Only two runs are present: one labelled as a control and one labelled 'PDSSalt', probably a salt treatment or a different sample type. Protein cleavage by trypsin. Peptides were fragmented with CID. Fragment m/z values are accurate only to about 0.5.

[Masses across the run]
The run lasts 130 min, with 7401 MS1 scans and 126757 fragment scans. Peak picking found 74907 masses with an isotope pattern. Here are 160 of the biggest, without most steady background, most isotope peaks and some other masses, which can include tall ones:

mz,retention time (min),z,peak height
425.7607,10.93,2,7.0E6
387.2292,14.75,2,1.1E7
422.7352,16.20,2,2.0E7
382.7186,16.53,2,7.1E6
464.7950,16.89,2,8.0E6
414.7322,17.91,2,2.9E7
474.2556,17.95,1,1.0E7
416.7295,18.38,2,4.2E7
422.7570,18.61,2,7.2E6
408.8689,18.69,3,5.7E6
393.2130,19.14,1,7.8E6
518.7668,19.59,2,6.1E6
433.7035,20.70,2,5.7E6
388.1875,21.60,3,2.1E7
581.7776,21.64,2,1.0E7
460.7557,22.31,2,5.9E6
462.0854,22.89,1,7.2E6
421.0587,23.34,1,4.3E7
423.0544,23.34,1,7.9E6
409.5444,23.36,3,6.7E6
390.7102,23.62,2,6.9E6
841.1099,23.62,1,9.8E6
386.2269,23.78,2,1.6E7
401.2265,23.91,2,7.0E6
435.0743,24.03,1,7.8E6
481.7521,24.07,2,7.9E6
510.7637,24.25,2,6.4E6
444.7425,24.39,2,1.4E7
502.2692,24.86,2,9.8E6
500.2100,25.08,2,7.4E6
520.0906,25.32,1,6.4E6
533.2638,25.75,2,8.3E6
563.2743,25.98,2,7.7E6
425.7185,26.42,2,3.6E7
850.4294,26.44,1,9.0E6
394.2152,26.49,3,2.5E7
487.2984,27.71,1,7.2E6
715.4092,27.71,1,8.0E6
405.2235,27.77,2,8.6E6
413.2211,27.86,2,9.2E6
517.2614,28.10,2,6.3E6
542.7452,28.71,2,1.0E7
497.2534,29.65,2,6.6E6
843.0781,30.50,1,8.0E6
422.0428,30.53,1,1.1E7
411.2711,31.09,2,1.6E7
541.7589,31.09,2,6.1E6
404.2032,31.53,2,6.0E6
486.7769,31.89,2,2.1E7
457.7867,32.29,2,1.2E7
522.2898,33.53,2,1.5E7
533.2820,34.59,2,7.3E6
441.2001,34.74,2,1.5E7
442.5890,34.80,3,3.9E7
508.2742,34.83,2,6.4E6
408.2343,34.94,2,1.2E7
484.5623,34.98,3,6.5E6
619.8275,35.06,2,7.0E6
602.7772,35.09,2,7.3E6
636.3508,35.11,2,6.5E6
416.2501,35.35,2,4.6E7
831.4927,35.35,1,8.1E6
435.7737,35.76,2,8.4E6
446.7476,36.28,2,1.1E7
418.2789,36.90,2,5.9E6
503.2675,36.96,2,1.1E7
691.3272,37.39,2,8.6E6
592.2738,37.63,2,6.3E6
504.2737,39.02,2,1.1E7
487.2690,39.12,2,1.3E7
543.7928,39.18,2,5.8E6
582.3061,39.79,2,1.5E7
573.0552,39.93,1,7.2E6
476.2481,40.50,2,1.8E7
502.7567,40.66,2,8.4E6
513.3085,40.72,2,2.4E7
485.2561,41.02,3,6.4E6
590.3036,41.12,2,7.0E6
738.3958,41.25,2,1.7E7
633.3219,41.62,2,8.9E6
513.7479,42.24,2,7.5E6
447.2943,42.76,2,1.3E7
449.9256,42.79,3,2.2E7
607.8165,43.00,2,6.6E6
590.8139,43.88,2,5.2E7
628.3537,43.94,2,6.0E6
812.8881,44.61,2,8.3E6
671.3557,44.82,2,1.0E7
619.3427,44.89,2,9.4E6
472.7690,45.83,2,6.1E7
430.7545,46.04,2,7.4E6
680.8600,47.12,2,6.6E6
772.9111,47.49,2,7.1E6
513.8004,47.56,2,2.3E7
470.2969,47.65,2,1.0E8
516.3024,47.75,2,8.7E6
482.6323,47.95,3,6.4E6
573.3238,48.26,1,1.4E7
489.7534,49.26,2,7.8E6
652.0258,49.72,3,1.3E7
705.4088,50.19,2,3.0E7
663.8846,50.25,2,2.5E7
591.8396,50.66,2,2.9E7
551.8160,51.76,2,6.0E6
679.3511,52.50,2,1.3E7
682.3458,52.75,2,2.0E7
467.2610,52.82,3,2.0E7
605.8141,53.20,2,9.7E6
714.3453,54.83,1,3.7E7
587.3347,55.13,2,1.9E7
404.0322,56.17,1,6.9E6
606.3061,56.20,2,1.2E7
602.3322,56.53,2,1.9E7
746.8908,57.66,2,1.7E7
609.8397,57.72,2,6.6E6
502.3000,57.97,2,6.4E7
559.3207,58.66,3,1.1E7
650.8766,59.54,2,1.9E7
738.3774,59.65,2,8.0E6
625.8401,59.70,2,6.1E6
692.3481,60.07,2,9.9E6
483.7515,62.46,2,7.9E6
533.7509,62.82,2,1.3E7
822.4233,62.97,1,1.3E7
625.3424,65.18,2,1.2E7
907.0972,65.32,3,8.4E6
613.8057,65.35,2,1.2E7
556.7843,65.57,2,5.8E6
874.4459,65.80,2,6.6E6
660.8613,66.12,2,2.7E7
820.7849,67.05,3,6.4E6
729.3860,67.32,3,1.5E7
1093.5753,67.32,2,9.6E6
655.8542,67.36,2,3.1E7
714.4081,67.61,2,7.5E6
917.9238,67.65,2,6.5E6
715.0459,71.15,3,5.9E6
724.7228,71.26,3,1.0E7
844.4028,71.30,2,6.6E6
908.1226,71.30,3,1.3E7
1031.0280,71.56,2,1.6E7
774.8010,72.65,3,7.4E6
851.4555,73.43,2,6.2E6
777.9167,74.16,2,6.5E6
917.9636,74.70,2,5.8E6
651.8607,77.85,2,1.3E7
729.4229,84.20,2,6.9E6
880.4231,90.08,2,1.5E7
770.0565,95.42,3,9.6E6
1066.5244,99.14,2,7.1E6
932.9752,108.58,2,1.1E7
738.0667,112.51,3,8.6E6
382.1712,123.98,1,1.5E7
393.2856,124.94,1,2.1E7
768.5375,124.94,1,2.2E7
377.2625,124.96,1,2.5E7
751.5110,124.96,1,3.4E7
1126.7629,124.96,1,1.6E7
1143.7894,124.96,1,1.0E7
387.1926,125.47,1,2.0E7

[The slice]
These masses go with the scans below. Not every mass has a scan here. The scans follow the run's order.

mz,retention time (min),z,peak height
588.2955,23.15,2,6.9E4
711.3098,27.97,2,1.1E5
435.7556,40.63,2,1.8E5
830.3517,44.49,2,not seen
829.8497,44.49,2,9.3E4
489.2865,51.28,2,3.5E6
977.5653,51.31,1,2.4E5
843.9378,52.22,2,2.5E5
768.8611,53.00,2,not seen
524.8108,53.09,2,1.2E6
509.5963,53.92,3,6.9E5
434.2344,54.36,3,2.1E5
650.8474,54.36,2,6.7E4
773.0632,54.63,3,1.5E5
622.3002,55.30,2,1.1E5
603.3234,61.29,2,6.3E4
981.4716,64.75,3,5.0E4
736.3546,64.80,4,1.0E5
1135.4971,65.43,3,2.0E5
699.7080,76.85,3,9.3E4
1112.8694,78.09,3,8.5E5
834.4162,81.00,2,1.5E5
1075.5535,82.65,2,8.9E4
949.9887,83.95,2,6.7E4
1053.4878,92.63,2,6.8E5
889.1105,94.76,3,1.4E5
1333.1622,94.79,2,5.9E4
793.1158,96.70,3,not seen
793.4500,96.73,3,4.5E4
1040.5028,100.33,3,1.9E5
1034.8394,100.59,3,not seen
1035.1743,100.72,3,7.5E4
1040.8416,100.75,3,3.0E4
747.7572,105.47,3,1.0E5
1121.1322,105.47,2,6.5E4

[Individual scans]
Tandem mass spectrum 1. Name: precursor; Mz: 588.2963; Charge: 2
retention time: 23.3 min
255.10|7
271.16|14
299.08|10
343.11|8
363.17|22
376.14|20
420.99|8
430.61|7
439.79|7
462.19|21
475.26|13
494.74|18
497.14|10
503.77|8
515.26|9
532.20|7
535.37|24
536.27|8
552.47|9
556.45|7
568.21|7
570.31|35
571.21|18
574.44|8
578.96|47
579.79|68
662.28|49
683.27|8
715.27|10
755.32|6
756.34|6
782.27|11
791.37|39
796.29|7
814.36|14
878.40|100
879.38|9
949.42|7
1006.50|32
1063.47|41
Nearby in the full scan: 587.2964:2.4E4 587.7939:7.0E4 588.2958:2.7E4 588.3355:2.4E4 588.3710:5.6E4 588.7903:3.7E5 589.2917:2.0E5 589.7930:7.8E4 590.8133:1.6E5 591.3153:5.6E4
Suggested sequence: GNVDNTVVGSGR via the M+1 peak
P(correct): 0.70
Other candidates: something else (prob. 0.30)
Ions assigned:
* 271.16 = b3
* 376.14 = y4
* 475.26 = y5
* 556.45 = y6-H2O
* 574.44 = y6
* 578.96 = precursor-H2O(2+)
* 683.27 = b7-NH3
* 782.27 = b8-NH3

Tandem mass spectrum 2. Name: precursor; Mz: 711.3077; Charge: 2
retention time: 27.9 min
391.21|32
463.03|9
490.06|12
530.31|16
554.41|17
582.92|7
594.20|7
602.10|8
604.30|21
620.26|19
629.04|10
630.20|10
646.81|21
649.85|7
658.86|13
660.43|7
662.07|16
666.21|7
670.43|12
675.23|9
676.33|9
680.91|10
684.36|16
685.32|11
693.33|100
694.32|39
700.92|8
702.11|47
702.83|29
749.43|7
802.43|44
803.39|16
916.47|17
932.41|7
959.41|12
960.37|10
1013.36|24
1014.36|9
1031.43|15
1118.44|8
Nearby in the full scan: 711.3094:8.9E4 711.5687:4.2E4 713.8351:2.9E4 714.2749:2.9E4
Suggested sequence: (ac)-SSSSDNPNTVTDR
P(correct): 0.99
Other candidates: none
Ions assigned:
* 391.21 = y3 or b4
* 594.20 = y11-H2O(2+)
* 602.10 = b6-H2O
* 620.26 = b6
* 646.81 = y12(2+)
* 702.11 = precursor-H2O(2+)
* 802.43 = y7
* 803.39 = y7 M+1
* 916.47 = y8
* 932.41 = b9
* 1013.36 = b10-H2O
* 1014.36 = b10-H2O M+1
* 1031.43 = b10 or y9
* 1118.44 = y10

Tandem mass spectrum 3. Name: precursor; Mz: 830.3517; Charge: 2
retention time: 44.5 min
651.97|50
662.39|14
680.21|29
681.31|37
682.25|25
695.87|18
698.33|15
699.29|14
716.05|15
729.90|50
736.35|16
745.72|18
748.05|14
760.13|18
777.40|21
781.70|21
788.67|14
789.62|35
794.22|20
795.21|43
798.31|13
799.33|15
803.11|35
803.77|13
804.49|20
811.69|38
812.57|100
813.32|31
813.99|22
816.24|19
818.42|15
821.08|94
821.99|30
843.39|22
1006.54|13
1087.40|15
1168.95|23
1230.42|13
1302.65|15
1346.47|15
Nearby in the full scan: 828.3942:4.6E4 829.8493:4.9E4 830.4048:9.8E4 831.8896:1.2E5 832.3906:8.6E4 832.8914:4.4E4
Suggested sequence: AEIDGSNEYNDFER via the M+1 peak
P(correct): 0.80
Other candidates: something else (prob. 0.20)
Ions assigned:
* 680.21 = y5
* 729.90 = y12(2+)
* 794.22 = y13(2+)
* 798.31 = b8-H2O
* 799.33 = b8-NH3
* 816.24 = b8
* 821.08 = precursor-H2O(2+)
* 843.39 = y6
* 1230.42 = y10

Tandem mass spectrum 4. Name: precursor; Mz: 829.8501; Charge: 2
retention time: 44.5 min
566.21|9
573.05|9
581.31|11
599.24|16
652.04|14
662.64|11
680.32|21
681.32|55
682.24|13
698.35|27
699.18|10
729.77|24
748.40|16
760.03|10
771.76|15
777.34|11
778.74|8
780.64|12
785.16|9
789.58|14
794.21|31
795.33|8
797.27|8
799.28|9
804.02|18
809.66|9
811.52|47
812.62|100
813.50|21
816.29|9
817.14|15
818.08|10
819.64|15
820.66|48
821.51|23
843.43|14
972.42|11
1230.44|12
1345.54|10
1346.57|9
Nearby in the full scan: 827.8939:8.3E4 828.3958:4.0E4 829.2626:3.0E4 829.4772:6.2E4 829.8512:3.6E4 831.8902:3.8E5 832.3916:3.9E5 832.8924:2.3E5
Suggested sequence: AEIDGSNEYNDFER
P(correct): 0.99
Other candidates: none
Ions assigned:
* 566.21 = y4
* 573.05 = b6
* 680.32 = y5
* 729.77 = y12(2+)
* 794.21 = y13(2+)
* 799.28 = b8-NH3
* 816.29 = b8
* 820.66 = precursor-H2O(2+)
* 843.43 = y6
* 972.42 = y7
* 1230.44 = y10
* 1345.54 = y11
* 1346.57 = y11 M+1

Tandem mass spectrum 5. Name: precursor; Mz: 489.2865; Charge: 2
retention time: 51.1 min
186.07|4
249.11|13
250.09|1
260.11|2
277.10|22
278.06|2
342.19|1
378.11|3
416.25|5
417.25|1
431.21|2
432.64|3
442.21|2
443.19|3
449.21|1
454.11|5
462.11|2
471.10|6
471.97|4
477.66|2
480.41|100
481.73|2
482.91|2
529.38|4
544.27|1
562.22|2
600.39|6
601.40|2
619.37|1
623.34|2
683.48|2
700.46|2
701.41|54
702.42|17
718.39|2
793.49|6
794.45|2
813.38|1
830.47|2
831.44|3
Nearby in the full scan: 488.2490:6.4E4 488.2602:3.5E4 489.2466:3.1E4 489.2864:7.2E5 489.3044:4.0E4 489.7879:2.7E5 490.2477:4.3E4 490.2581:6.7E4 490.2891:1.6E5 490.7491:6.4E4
Suggested sequence: FETALGVLK
P(correct): 0.99
Other candidates: none
Ions assigned:
* 249.11 = a2
* 277.10 = b2
* 378.11 = b3
* 416.25 = y4
* 417.25 = y4 M+1
* 449.21 = b4
* 480.41 = precursor-H2O(2+)
* 529.38 = y5
* 562.22 = b5
* 600.39 = y6
* 701.41 = y7
* 702.42 = y7 M+1
* 718.39 = b7
* 830.47 = y8
* 831.44 = b8

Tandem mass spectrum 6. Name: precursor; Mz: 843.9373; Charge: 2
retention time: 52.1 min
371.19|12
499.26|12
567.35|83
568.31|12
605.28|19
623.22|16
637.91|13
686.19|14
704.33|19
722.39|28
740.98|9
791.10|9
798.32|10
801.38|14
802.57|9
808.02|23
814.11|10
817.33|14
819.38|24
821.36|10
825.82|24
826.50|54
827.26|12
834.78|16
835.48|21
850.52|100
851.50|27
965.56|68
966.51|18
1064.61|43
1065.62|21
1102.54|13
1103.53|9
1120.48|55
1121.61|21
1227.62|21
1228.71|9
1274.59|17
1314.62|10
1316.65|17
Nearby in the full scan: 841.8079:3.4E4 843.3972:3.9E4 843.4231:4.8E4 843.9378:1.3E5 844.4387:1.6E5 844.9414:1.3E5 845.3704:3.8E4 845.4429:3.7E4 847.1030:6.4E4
Suggested sequence: SPTSSYVDPSVPVPVR
P(correct): 0.90
Other candidates: none
Ions assigned:
* 371.19 = y3
* 567.35 = y5
* 568.31 = y5 M+1
* 605.28 = b6-H2O
* 623.22 = b6
* 704.33 = b7-H2O
* 722.39 = b7
* 819.38 = b8-H2O
* 834.78 = precursor-H2O(2+)
* 850.52 = y8
* 851.50 = y8 M+1
* 965.56 = y9
* 966.51 = y9 M+1
* 1064.61 = y10
* 1065.62 = y10 M+1
* 1102.54 = b11-H2O
* 1103.53 = b11-H2O M+1
* 1120.48 = b11
* 1121.61 = b11 M+1
* 1227.62 = y11
* 1228.71 = y11 M+1
* 1314.62 = y12
* 1316.65 = b13

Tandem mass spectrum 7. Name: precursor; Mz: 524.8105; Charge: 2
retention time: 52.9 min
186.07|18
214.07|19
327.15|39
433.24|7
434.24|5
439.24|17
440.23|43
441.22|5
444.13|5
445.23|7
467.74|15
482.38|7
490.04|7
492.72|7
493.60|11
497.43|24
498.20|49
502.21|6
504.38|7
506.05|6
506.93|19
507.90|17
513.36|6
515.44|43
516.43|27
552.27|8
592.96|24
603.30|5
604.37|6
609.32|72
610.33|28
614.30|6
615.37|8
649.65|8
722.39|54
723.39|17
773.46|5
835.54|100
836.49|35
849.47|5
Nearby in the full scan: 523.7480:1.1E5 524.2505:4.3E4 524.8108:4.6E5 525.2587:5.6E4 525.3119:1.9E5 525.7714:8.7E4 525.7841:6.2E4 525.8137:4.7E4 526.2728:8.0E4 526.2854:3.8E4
Suggested sequence: NVLIGLYTR
P(correct): 0.99
Other candidates: none
Ions assigned:
* 186.07 = a2
* 214.07 = b2
* 327.15 = b3
* 439.24 = y3
* 440.23 = b4
* 441.22 = b4 M+1
* 467.74 = y8(2+)
* 497.43 = b5
* 515.44 = precursor-H2O(2+)
* 552.27 = y4
* 609.32 = y5
* 722.39 = y6
* 723.39 = y6 M+1
* 773.46 = b7
* 835.54 = y7
* 836.49 = y7 M+1

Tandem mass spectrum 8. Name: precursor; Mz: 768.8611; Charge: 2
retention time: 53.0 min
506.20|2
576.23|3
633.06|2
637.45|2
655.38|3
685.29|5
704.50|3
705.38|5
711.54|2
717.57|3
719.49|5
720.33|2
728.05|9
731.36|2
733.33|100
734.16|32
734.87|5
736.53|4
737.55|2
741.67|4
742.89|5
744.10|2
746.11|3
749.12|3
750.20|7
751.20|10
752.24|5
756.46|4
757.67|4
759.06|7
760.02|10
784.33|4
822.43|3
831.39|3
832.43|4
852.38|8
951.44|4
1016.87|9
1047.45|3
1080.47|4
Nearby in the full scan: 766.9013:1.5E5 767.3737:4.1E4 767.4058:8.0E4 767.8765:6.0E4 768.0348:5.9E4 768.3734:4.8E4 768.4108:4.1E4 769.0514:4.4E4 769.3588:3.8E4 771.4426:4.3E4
Suggested sequence: LEDVEVFEDAQSR
P(correct): 0.90
Other candidates: none
Ions assigned:
* 576.23 = y5
* 685.29 = b6
* 705.38 = y6
* 760.02 = precursor-H2O(2+)
* 832.43 = b7
* 852.38 = y7
* 951.44 = y8
* 1080.47 = y9

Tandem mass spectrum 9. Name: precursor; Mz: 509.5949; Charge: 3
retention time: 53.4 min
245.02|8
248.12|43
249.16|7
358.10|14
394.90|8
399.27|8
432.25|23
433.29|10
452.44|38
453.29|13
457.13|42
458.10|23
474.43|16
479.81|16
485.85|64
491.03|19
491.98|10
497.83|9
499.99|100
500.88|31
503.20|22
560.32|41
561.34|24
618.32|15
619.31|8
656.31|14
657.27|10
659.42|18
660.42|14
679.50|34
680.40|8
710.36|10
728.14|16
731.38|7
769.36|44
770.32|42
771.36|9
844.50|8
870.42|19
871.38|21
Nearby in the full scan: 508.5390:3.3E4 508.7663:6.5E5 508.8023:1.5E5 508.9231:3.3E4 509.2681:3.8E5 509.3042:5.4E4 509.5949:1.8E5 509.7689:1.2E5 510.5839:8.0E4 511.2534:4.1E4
Suggested sequence: APYFHSLSVEFTK via the M+1 peak
P(correct): 0.98
Other candidates: none
Ions assigned:
* 248.12 = y2
* 452.44 = b8(2+)
* 485.85 = y12(3+)
* 679.50 = y11(2+)
* 710.36 = y6
* 728.14 = y12(2+)

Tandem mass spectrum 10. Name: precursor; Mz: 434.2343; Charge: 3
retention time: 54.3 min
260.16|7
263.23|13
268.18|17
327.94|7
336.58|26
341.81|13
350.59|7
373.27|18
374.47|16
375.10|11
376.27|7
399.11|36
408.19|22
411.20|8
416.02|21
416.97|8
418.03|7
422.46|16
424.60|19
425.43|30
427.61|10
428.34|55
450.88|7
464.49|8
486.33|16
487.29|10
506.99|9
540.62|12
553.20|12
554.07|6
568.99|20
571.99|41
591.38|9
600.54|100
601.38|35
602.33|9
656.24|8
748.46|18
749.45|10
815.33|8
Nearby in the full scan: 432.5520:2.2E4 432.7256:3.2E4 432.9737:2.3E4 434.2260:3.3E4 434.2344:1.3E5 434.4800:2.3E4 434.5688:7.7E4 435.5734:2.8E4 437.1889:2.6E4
Suggested sequence: TGDHAAFDLLLK
P(correct): 0.99
Other candidates: none
Ions assigned:
* 260.16 = y2
* 268.18 = b6-H2O(2+)
* 341.81 = b7-H2O(2+)
* 350.59 = b7(2+)
* 373.27 = y3
* 399.11 = b8-H2O(2+)
* 408.19 = b8(2+)
* 411.20 = b4
* 428.34 = precursor-H2O(3+)
* 486.33 = y4
* 553.20 = b6
* 568.99 = b11-H2O(2+)
* 571.99 = y10(2+)
* 600.54 = y11(2+)
* 601.38 = y5
* 602.33 = y5 M+1
* 748.46 = y6
* 749.45 = y6 M+1
* 815.33 = b8

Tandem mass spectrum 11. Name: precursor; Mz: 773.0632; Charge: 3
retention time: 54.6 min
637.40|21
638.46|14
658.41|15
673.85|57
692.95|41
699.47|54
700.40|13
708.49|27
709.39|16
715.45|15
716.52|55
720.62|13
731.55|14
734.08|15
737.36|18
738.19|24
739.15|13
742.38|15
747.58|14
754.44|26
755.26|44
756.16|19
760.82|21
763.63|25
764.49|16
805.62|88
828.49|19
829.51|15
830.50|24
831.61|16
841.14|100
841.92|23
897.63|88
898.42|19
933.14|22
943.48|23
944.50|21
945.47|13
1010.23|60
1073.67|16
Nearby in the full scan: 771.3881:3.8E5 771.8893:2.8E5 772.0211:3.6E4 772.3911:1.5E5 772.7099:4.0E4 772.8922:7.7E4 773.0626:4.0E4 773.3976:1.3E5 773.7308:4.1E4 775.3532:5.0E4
Suggested sequence: VAAGPGAIAPDAPAVHAPVMAYDR
P(correct): 0.70
Other candidates: something else (prob. 0.30)
Ions assigned:
* 637.40 = b8
* 673.85 = y20(3+)
* 692.95 = y21(3+)
* 699.47 = y13(2+)
* 708.49 = b9
* 709.39 = b9 M+1
* 716.52 = y22(3+)
* 734.08 = b17(2+)
* 737.36 = y6-NH3
* 754.44 = y6
* 805.62 = y15(2+) or b10
* 841.14 = y16(2+)
* 897.63 = y17(2+) or b20(2+)
* 933.14 = y18(2+) or b21(2+)
* 1010.23 = y20(2+)

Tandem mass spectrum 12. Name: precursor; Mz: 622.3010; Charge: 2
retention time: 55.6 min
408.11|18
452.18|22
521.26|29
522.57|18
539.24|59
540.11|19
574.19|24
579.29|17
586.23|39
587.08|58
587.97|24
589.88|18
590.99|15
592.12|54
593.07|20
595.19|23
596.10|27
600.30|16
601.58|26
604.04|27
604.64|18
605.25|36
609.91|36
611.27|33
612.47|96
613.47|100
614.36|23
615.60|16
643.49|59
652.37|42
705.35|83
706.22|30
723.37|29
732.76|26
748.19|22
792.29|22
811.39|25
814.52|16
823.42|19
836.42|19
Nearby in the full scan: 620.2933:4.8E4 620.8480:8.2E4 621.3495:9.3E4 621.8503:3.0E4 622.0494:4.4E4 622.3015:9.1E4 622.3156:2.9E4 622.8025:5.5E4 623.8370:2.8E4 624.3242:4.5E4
Suggested sequence: DYELALSNYR
P(correct): 0.99
Other candidates: none
Ions assigned:
* 408.11 = b3
* 452.18 = y3
* 521.26 = b4
* 539.24 = y4
* 540.11 = y4 M+1
* 574.19 = b5-H2O
* 592.12 = b5
* 593.07 = b5 M+1
* 613.47 = precursor-H2O(2+)
* 652.37 = y5
* 705.35 = b6
* 706.22 = b6 M+1
* 723.37 = y6
* 792.29 = b7
* 836.42 = y7

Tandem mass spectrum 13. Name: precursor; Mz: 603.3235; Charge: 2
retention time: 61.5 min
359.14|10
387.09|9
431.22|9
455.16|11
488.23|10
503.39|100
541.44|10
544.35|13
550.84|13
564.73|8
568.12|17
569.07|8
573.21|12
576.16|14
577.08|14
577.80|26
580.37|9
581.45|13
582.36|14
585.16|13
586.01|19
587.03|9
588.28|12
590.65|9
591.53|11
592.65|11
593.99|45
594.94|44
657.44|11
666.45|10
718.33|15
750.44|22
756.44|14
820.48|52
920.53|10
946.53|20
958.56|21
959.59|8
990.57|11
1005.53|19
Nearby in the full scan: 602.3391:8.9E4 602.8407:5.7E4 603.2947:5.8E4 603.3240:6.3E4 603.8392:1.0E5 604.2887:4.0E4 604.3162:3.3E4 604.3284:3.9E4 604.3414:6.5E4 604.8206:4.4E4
Suggested sequence: no reliable match

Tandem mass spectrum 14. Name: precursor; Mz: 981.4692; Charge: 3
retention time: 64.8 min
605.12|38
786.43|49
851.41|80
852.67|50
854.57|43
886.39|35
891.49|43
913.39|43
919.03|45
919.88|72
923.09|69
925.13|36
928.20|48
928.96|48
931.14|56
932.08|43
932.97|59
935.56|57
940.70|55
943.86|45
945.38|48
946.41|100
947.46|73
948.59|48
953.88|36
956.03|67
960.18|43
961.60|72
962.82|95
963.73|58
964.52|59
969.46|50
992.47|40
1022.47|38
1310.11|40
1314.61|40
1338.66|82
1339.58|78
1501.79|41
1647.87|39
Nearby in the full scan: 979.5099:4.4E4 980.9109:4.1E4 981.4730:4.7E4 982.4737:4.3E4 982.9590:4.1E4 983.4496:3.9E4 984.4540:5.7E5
Suggested sequence: NAHLSDIC(cam)ISTSAAPTYFPAHYFTTR via the M+1 peak
P(correct): 0.60
Other candidates: something else (prob. 0.40)
Ions assigned:
* 786.43 = y13(2+)
* 992.47 = y8
* 1310.11 = y23(2+)

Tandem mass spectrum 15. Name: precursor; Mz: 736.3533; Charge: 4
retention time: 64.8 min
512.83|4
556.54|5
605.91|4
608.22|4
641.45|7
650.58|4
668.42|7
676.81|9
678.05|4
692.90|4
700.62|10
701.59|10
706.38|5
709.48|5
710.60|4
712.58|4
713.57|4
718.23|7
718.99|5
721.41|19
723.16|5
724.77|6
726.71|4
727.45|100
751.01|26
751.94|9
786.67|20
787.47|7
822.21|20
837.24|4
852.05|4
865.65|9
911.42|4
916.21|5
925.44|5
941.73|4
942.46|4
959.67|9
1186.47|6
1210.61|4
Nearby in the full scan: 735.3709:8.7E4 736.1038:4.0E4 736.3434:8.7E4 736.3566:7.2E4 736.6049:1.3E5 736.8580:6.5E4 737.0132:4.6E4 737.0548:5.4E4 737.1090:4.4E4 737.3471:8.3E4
Suggested sequence: NAHLSDIC(cam)ISTSAAPTYFPAHYFTTR via the M+1 peak
P(correct): 0.90
Other candidates: none
Ions assigned:
* 512.83 = b9(2+)
* 676.81 = b13-H2O(2+)
* 721.41 = b14(2+)
* 751.01 = y12(2+)
* 786.67 = y13(2+)
* 822.21 = y14(2+)
* 865.65 = y15(2+)
* 911.42 = b8
* 916.21 = y16(2+)
* 959.67 = y17(2+)

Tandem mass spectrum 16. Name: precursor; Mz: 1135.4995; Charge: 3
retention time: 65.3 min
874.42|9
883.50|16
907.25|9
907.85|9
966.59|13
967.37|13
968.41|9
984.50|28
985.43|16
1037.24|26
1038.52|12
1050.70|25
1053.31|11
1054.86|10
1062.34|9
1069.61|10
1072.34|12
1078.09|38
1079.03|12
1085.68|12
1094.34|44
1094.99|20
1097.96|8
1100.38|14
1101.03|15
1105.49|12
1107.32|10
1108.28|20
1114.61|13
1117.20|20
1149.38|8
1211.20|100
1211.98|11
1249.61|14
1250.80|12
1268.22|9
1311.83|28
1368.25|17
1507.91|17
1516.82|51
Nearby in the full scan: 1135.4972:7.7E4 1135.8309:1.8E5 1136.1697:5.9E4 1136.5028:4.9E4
Suggested sequence: APDLSSVISNPEASTAVQEDDEDC(cam)DETGVEPK
P(correct): 0.90
Other candidates: none
Ions assigned:
* 874.42 = y8
* 883.50 = y15(2+)
* 984.50 = b10
* 985.43 = b10 M+1
* 1062.34 = y19(2+)
* 1097.96 = y20(2+)
* 1149.38 = y10
* 1211.20 = y22(2+)
* 1268.22 = y23(2+)
* 1311.83 = y24(2+)
* 1368.25 = y25(2+)
* 1516.82 = b29(2+)

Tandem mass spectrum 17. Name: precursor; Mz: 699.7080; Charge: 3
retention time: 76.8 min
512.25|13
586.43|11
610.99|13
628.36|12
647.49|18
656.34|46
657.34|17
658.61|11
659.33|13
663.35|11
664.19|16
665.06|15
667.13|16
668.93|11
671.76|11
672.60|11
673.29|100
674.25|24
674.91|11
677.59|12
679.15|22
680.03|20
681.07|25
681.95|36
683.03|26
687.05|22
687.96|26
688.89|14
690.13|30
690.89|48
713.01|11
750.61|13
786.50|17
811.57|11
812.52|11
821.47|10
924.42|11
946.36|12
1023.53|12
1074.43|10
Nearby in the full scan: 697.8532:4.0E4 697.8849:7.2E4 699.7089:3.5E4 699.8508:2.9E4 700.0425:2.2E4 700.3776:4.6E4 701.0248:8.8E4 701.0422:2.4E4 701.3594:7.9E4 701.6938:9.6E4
Suggested sequence: IAALSAAVNLVQC(cam)LPTNADR
P(correct): 0.90
Other candidates: none
Ions assigned:
* 512.25 = b11(2+)
* 647.49 = b13-H2O(2+)
* 656.34 = b13(2+)
* 673.29 = y6
* 674.25 = y6 M+1
* 713.01 = b14(2+)
* 750.61 = y13(2+)
* 786.50 = y7
* 811.57 = b9
* 821.47 = y15(2+)
* 924.42 = b10
* 946.36 = y8
* 1023.53 = b11
* 1074.43 = y9

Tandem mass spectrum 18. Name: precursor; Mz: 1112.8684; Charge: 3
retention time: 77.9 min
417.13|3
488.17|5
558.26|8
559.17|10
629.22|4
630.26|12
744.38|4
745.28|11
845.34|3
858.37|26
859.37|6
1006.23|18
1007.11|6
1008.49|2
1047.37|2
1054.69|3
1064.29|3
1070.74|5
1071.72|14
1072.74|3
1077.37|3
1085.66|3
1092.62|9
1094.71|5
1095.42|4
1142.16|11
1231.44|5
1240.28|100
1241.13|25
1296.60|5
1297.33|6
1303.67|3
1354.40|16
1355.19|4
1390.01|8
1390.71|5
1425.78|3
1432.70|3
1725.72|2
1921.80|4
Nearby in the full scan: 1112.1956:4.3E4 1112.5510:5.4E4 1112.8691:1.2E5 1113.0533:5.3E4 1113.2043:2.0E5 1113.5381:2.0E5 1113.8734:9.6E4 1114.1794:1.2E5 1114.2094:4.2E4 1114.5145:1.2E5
Suggested sequence: (ac)-STDAAAADIPVPQVEATADPVVETTTDAPAGDAK
P(correct): 0.90
Other candidates: none
Ions assigned:
* 417.13 = b4
* 488.17 = b5
* 558.26 = y6
* 559.17 = b6
* 629.22 = y7
* 630.26 = b7
* 744.38 = y8
* 745.28 = b8
* 845.34 = y9
* 858.37 = b9
* 859.37 = b9 M+1
* 1047.37 = y11
* 1054.69 = b11
* 1142.16 = y23(2+)
* 1240.28 = y25(2+)
* 1296.60 = y26(2+)
* 1354.40 = y27(2+)

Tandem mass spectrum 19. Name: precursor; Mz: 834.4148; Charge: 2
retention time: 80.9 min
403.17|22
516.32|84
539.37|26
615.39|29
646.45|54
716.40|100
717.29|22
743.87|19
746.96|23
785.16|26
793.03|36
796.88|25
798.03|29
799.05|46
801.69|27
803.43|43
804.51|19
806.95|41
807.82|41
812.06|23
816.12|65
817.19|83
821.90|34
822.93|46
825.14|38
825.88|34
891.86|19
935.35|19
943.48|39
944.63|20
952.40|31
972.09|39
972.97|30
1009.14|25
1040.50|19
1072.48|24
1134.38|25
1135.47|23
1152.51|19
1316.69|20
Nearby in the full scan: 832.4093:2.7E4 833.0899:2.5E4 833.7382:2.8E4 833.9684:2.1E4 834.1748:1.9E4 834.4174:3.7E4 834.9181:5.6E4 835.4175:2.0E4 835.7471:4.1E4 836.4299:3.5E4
Suggested sequence: FGFDEENITVLLDR
P(correct): 0.99
Other candidates: none
Ions assigned:
* 403.17 = y3
* 516.32 = y4
* 615.39 = y5
* 716.40 = y6
* 717.29 = y6 M+1
* 825.14 = precursor-H2O(2+)
* 935.35 = b8-NH3
* 943.48 = y8
* 944.63 = y8 M+1
* 952.40 = b8
* 1072.48 = y9
* 1152.51 = b10
* 1316.69 = y11

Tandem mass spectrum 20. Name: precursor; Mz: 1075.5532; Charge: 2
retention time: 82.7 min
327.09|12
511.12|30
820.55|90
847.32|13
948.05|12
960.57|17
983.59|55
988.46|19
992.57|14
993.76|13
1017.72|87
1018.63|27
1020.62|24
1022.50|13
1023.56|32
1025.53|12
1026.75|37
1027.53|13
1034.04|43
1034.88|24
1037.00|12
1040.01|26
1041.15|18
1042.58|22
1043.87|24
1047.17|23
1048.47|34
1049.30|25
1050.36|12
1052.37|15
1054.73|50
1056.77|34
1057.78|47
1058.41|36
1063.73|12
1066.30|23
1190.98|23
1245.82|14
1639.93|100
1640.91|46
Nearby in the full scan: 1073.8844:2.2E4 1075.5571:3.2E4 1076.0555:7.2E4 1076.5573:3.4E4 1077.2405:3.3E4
Suggested sequence: PSPNDPPAALPLTLDLEDFK
P(correct): 0.90
Other candidates: none
Ions assigned:
* 511.12 = b5
* 820.55 = y15(2+)
* 847.32 = b9
* 960.57 = b10
* 983.59 = y18(2+)
* 1057.78 = b11
* 1190.98 = y10
* 1639.93 = y15
* 1640.91 = y15 M+1

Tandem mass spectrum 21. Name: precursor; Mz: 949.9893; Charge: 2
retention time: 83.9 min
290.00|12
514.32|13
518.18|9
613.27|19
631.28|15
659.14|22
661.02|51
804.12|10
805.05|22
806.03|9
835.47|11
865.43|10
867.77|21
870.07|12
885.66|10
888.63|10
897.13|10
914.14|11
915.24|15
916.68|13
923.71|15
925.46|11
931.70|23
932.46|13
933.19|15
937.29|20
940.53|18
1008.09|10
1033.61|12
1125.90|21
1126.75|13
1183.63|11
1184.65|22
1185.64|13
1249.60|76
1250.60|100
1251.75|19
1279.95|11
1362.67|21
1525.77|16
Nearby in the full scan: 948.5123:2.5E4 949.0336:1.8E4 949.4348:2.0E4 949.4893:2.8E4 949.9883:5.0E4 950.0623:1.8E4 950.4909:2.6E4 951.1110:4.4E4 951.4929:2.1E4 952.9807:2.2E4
Suggested sequence: SVSVYLPGTELWYDLR via the M+1 peak
P(correct): 0.90
Other candidates: none
Ions assigned:
* 518.18 = b5-H2O
* 631.28 = b6-H2O
* 804.12 = y13-H2O(2+)
* 865.43 = y6
* 897.13 = y15-H2O(2+)
* 940.53 = precursor-H2O(2+)
* 1033.61 = b10
* 1249.60 = y10
* 1362.67 = y11
* 1525.77 = y12

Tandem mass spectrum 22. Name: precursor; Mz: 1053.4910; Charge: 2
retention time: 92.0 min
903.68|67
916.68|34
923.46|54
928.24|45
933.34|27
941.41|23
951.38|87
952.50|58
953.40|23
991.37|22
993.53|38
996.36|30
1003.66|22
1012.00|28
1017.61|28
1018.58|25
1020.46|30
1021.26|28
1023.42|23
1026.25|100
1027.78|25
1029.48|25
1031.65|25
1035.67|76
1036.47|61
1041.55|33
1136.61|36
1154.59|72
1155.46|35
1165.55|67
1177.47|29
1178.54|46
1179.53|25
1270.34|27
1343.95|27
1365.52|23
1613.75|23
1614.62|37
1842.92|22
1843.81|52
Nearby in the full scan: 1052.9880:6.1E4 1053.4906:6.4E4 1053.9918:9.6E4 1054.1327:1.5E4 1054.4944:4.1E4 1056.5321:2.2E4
Suggested sequence: FDYSDITVELC(cam)TVDGLMK
P(correct): 0.90
Other candidates: none
Ions assigned:
* 923.46 = y8
* 941.41 = b8
* 1036.47 = y9
* 1165.55 = y10
* 1365.52 = y12
* 1843.81 = y16

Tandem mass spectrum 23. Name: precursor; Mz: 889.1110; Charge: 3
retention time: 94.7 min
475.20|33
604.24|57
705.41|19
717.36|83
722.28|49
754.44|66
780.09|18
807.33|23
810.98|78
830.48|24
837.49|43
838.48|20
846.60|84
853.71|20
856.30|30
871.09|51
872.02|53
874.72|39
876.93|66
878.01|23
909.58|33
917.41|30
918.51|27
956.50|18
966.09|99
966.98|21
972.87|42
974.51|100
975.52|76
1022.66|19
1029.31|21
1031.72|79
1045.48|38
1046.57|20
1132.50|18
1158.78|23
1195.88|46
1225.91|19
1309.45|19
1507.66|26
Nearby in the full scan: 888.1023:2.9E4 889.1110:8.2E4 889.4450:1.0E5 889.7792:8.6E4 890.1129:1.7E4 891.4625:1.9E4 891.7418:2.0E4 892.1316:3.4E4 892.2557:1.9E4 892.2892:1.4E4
Suggested sequence: SQDYDIGDGTTGVVVLAGSLLEQAEK
P(correct): 0.99
Other candidates: none
Ions assigned:
* 475.20 = y4
* 604.24 = y5
* 717.36 = y6
* 722.28 = b6
* 754.44 = b15(2+)
* 807.33 = y16(2+)
* 810.98 = b16(2+)
* 830.48 = y7
* 837.49 = b17-H2O(2+)
* 846.60 = b17(2+)
* 874.72 = b18(2+)
* 909.58 = b19-H2O(2+)
* 917.41 = y8
* 956.50 = y9-H2O
* 966.09 = b20-H2O(2+)
* 972.87 = y20(2+)
* 974.51 = y9
* 975.52 = y9 M+1
* 1022.66 = b21-H2O(2+)
* 1029.31 = y21(2+)
* 1031.72 = b21(2+)
* 1045.48 = y10
* 1046.57 = y10 M+1
* 1195.88 = b24(2+)
* 1225.91 = y24(2+)
* 1309.45 = b13
* 1507.66 = b15

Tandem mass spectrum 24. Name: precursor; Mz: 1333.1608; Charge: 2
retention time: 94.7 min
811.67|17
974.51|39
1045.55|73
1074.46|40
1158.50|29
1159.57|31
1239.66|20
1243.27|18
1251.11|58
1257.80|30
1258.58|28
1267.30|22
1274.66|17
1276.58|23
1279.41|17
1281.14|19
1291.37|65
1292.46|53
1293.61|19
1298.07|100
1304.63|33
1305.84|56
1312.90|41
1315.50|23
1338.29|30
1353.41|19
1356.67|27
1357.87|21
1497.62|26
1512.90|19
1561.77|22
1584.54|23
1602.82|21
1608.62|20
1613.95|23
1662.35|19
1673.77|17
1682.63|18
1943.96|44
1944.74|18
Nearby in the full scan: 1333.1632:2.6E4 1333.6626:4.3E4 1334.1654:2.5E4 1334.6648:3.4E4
Suggested sequence: SQDYDIGDGTTGVVVLAGSLLEQAEK
P(correct): 0.90
Other candidates: none
Ions assigned:
* 974.51 = y9
* 1045.55 = y10
* 1158.50 = y11
* 1239.66 = y12-H2O
* 1257.80 = y12
* 1356.67 = y13
* 1512.90 = y15
* 1602.82 = b16-H2O
* 1613.95 = y16
* 1673.77 = b17-H2O
* 1943.96 = y20

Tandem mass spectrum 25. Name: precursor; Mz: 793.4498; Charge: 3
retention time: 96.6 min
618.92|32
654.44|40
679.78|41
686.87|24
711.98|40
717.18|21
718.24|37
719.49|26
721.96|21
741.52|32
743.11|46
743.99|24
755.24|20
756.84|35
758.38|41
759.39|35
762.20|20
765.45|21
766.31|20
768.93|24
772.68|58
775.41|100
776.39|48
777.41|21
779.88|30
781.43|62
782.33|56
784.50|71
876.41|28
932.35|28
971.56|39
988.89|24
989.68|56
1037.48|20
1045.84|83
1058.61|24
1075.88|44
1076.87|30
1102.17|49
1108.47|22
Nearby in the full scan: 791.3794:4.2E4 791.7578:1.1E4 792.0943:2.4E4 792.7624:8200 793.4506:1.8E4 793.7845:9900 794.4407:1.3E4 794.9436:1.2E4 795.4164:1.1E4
Suggested sequence: LLPVLAETEAAGAAVDLQDVLLR via the M+1 peak
P(correct): 0.60
Other candidates: something else (prob. 0.40)
Ions assigned:
* 618.92 = b13(2+)
* 654.44 = b14(2+)
* 971.56 = y8
* 988.89 = b20(2+)
* 1037.48 = b10
* 1045.84 = b21(2+)
* 1102.17 = b22(2+)
* 1108.47 = b11

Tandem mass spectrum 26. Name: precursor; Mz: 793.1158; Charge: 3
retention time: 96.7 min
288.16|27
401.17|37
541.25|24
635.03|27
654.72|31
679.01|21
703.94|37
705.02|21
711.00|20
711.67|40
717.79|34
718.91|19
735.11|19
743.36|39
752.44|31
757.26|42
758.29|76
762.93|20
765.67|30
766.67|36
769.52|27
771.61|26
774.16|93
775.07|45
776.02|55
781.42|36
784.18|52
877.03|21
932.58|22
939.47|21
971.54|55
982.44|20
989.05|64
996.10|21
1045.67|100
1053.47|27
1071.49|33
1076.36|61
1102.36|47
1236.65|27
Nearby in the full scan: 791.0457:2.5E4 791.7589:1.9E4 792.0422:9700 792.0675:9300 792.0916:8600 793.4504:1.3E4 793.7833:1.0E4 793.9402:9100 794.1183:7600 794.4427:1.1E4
Suggested sequence: LLPVLAETEAAGAAVDLQDVLLR
P(correct): 0.90
Other candidates: none
Ions assigned:
* 288.16 = y2
* 401.17 = y3
* 654.72 = b14(2+)
* 703.94 = b15(2+)
* 743.36 = y6
* 752.44 = b16-H2O(2+)
* 877.03 = y17-H2O(2+)
* 939.47 = b19(2+)
* 971.54 = y8
* 989.05 = b20(2+)
* 1045.67 = b21(2+)
* 1053.47 = y9-NH3
* 1076.36 = y21(2+)
* 1102.36 = b22(2+)
* 1236.65 = b13

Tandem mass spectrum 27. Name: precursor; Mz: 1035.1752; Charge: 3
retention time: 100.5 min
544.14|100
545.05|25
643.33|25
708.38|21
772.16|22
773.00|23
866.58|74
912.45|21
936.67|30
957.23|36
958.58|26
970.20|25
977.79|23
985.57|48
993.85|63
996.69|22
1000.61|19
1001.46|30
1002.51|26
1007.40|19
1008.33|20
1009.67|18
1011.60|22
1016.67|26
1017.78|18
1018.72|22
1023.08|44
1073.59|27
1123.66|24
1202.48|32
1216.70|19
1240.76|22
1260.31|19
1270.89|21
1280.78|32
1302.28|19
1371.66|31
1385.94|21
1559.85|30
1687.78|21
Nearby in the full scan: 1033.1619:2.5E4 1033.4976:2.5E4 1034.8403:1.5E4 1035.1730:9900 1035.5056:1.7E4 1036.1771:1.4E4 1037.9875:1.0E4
Suggested sequence: ESLAEAVSAVTSILGMQPC(cam)EGTEVVPSNAR via the M+1 peak
P(correct): 0.90
Other candidates: none
Ions assigned:
* 544.14 = y5
* 545.05 = y5 M+1
* 643.33 = y6
* 708.38 = y13(2+)
* 866.58 = y16(2+)
* 957.23 = b10
* 1011.60 = y10-H2O
* 1023.08 = y19(2+)
* 1073.59 = y20(2+)
* 1202.48 = y23(2+)
* 1371.66 = b14
* 1559.85 = b16
* 1687.78 = b17

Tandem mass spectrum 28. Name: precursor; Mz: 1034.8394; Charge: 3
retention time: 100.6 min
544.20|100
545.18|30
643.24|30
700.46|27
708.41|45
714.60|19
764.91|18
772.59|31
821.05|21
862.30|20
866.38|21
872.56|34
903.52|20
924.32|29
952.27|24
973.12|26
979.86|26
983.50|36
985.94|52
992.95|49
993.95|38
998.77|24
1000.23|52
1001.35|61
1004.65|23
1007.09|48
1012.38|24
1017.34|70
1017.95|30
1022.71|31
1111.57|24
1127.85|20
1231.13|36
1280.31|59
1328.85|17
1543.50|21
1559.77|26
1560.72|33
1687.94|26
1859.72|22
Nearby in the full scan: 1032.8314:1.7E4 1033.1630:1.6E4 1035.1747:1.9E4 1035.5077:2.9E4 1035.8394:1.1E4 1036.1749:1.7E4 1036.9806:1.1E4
Suggested sequence: ESLAEAVSAVTSILGMQPC(cam)EGTEVVPSNAR
P(correct): 0.90
Other candidates: none
Ions assigned:
* 544.20 = y5
* 545.18 = y5 M+1
* 643.24 = y6
* 700.46 = b7
* 708.41 = y13(2+)
* 772.59 = y14(2+)
* 866.38 = y16(2+)
* 973.12 = b19(2+)
* 979.86 = y18(2+)
* 1012.38 = y10-NH3
* 1022.71 = y19(2+)
* 1280.31 = b25(2+)
* 1328.85 = b26(2+)
* 1543.50 = y14
* 1559.77 = b16
* 1687.94 = b17

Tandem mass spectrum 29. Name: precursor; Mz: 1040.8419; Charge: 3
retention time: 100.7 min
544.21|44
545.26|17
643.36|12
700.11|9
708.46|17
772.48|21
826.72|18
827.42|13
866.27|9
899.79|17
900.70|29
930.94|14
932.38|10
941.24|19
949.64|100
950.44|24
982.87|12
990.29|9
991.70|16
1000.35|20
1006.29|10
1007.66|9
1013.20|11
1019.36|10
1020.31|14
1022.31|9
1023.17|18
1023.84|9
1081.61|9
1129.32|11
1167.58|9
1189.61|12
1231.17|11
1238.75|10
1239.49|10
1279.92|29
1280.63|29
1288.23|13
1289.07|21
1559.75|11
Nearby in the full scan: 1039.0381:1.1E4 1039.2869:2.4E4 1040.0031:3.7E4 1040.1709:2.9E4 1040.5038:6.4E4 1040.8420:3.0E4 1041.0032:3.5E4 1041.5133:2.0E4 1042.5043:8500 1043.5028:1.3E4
Suggested sequence: ESLAEAVSAVTSILGM(ox)QPC(cam)EGTEVVPSNAR via the M+2 peak
P(correct): 0.60
Other candidates: something else (prob. 0.40)
Ions assigned:
* 544.21 = y5
* 545.26 = y5 M+1
* 643.36 = y6
* 708.46 = y13(2+)
* 772.48 = y14(2+)
* 930.94 = y17(2+)
* 1081.61 = y20(2+)
* 1238.75 = b24(2+)
* 1288.23 = b25(2+)

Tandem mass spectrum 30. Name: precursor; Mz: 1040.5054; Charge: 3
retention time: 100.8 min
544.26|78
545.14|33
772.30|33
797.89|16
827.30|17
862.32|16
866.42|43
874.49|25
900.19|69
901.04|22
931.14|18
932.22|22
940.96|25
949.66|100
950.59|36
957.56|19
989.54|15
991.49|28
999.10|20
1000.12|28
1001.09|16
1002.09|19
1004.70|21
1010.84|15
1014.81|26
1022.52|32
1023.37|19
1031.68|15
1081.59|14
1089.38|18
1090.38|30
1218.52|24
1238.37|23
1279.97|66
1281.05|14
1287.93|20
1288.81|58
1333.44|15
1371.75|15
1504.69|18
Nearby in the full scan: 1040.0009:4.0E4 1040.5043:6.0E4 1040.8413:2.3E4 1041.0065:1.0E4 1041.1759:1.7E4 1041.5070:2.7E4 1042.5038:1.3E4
Suggested sequence: ESLAEAVSAVTSILGM(ox)QPC(cam)EGTEVVPSNAR via the M+1 peak
P(correct): 0.60
Other candidates: something else (prob. 0.40)
Ions assigned:
* 544.26 = y5
* 545.14 = y5 M+1
* 772.30 = y14(2+)
* 874.49 = y16(2+)
* 931.14 = y17(2+)
* 957.56 = b10
* 1081.59 = y20(2+)
* 1287.93 = b25(2+)
* 1371.75 = b14

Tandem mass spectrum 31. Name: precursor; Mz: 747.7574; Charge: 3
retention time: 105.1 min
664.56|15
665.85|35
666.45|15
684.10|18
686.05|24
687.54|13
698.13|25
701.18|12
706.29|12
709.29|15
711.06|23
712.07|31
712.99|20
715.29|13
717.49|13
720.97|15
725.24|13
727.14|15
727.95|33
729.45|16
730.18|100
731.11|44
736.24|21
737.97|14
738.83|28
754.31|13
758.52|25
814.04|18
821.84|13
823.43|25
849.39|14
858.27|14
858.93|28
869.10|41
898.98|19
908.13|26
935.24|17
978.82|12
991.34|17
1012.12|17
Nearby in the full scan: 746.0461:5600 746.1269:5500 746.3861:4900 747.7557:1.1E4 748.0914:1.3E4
Suggested sequence: SLLIVAEDLESEALGTLIINK
P(correct): 0.90
Other candidates: none
Ions assigned:
* 686.05 = b13(2+)
* 758.52 = y7 or y14(2+)
* 823.43 = b8-H2O or y15(2+)
* 869.10 = b17-H2O(2+)
* 908.13 = y17(2+)
* 991.34 = b19(2+)

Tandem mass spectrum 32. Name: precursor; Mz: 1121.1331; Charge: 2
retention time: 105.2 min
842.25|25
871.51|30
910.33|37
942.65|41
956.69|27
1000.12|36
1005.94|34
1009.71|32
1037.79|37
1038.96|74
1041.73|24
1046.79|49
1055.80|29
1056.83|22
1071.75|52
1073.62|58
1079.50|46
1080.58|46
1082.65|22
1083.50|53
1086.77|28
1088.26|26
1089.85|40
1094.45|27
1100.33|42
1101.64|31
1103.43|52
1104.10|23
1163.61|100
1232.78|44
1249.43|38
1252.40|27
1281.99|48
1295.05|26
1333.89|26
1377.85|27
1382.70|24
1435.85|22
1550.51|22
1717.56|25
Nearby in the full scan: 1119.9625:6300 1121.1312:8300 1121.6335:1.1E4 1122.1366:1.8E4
Suggested sequence: SLLIVAEDLESEALGTLIINK
P(correct): 0.60
Other candidates: something else (prob. 0.40)
Ions assigned:
* 871.51 = y8
* 942.65 = y9
* 1071.75 = y10
* 1083.50 = b10
* 1382.70 = y13-H2O

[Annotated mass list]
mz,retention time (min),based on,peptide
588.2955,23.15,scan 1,GNVDNTVVGSGR via the M+1 peak (uncertain)
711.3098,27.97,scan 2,(ac)-SSSSDNPNTVTDR
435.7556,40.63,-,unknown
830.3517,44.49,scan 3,AEIDGSNEYNDFER via the M+1 peak (uncertain)
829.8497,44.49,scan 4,AEIDGSNEYNDFER
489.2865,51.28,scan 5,FETALGVLK
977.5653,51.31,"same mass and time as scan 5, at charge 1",FETALGVLK
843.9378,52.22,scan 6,SPTSSYVDPSVPVPVR
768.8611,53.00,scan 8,LEDVEVFEDAQSR
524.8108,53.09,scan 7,NVLIGLYTR
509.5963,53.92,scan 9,APYFHSLSVEFTK via the M+1 peak
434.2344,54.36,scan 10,TGDHAAFDLLLK
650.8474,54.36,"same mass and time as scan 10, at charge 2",TGDHAAFDLLLK
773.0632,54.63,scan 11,VAAGPGAIAPDAPAVHAPVMAYDR (uncertain)
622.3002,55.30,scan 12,DYELALSNYR
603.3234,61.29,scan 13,unknown
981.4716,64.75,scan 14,NAHLSDIC(cam)ISTSAAPTYFPAHYFTTR via the M+1 peak (uncertain)
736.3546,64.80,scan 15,NAHLSDIC(cam)ISTSAAPTYFPAHYFTTR via the M+1 peak
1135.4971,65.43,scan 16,APDLSSVISNPEASTAVQEDDEDC(cam)DETGVEPK
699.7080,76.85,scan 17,IAALSAAVNLVQC(cam)LPTNADR
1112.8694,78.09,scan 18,(ac)-STDAAAADIPVPQVEATADPVVETTTDAPAGDAK
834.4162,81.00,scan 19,FGFDEENITVLLDR
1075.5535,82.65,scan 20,PSPNDPPAALPLTLDLEDFK
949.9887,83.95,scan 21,SVSVYLPGTELWYDLR via the M+1 peak
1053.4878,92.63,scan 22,FDYSDITVELC(cam)TVDGLMK
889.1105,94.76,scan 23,SQDYDIGDGTTGVVVLAGSLLEQAEK
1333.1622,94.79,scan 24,SQDYDIGDGTTGVVVLAGSLLEQAEK
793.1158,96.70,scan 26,LLPVLAETEAAGAAVDLQDVLLR
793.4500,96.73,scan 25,LLPVLAETEAAGAAVDLQDVLLR via the M+1 peak (uncertain)
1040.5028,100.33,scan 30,ESLAEAVSAVTSILGM(ox)QPC(cam)EGTEVVPSNAR via the M+1 peak (uncertain)
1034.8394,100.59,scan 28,ESLAEAVSAVTSILGMQPC(cam)EGTEVVPSNAR
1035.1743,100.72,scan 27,ESLAEAVSAVTSILGMQPC(cam)EGTEVVPSNAR via the M+1 peak
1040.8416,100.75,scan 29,ESLAEAVSAVTSILGM(ox)QPC(cam)EGTEVVPSNAR via the M+2 peak (uncertain)
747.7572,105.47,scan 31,SLLIVAEDLESEALGTLIINK
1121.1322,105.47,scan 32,SLLIVAEDLESEALGTLIINK (uncertain)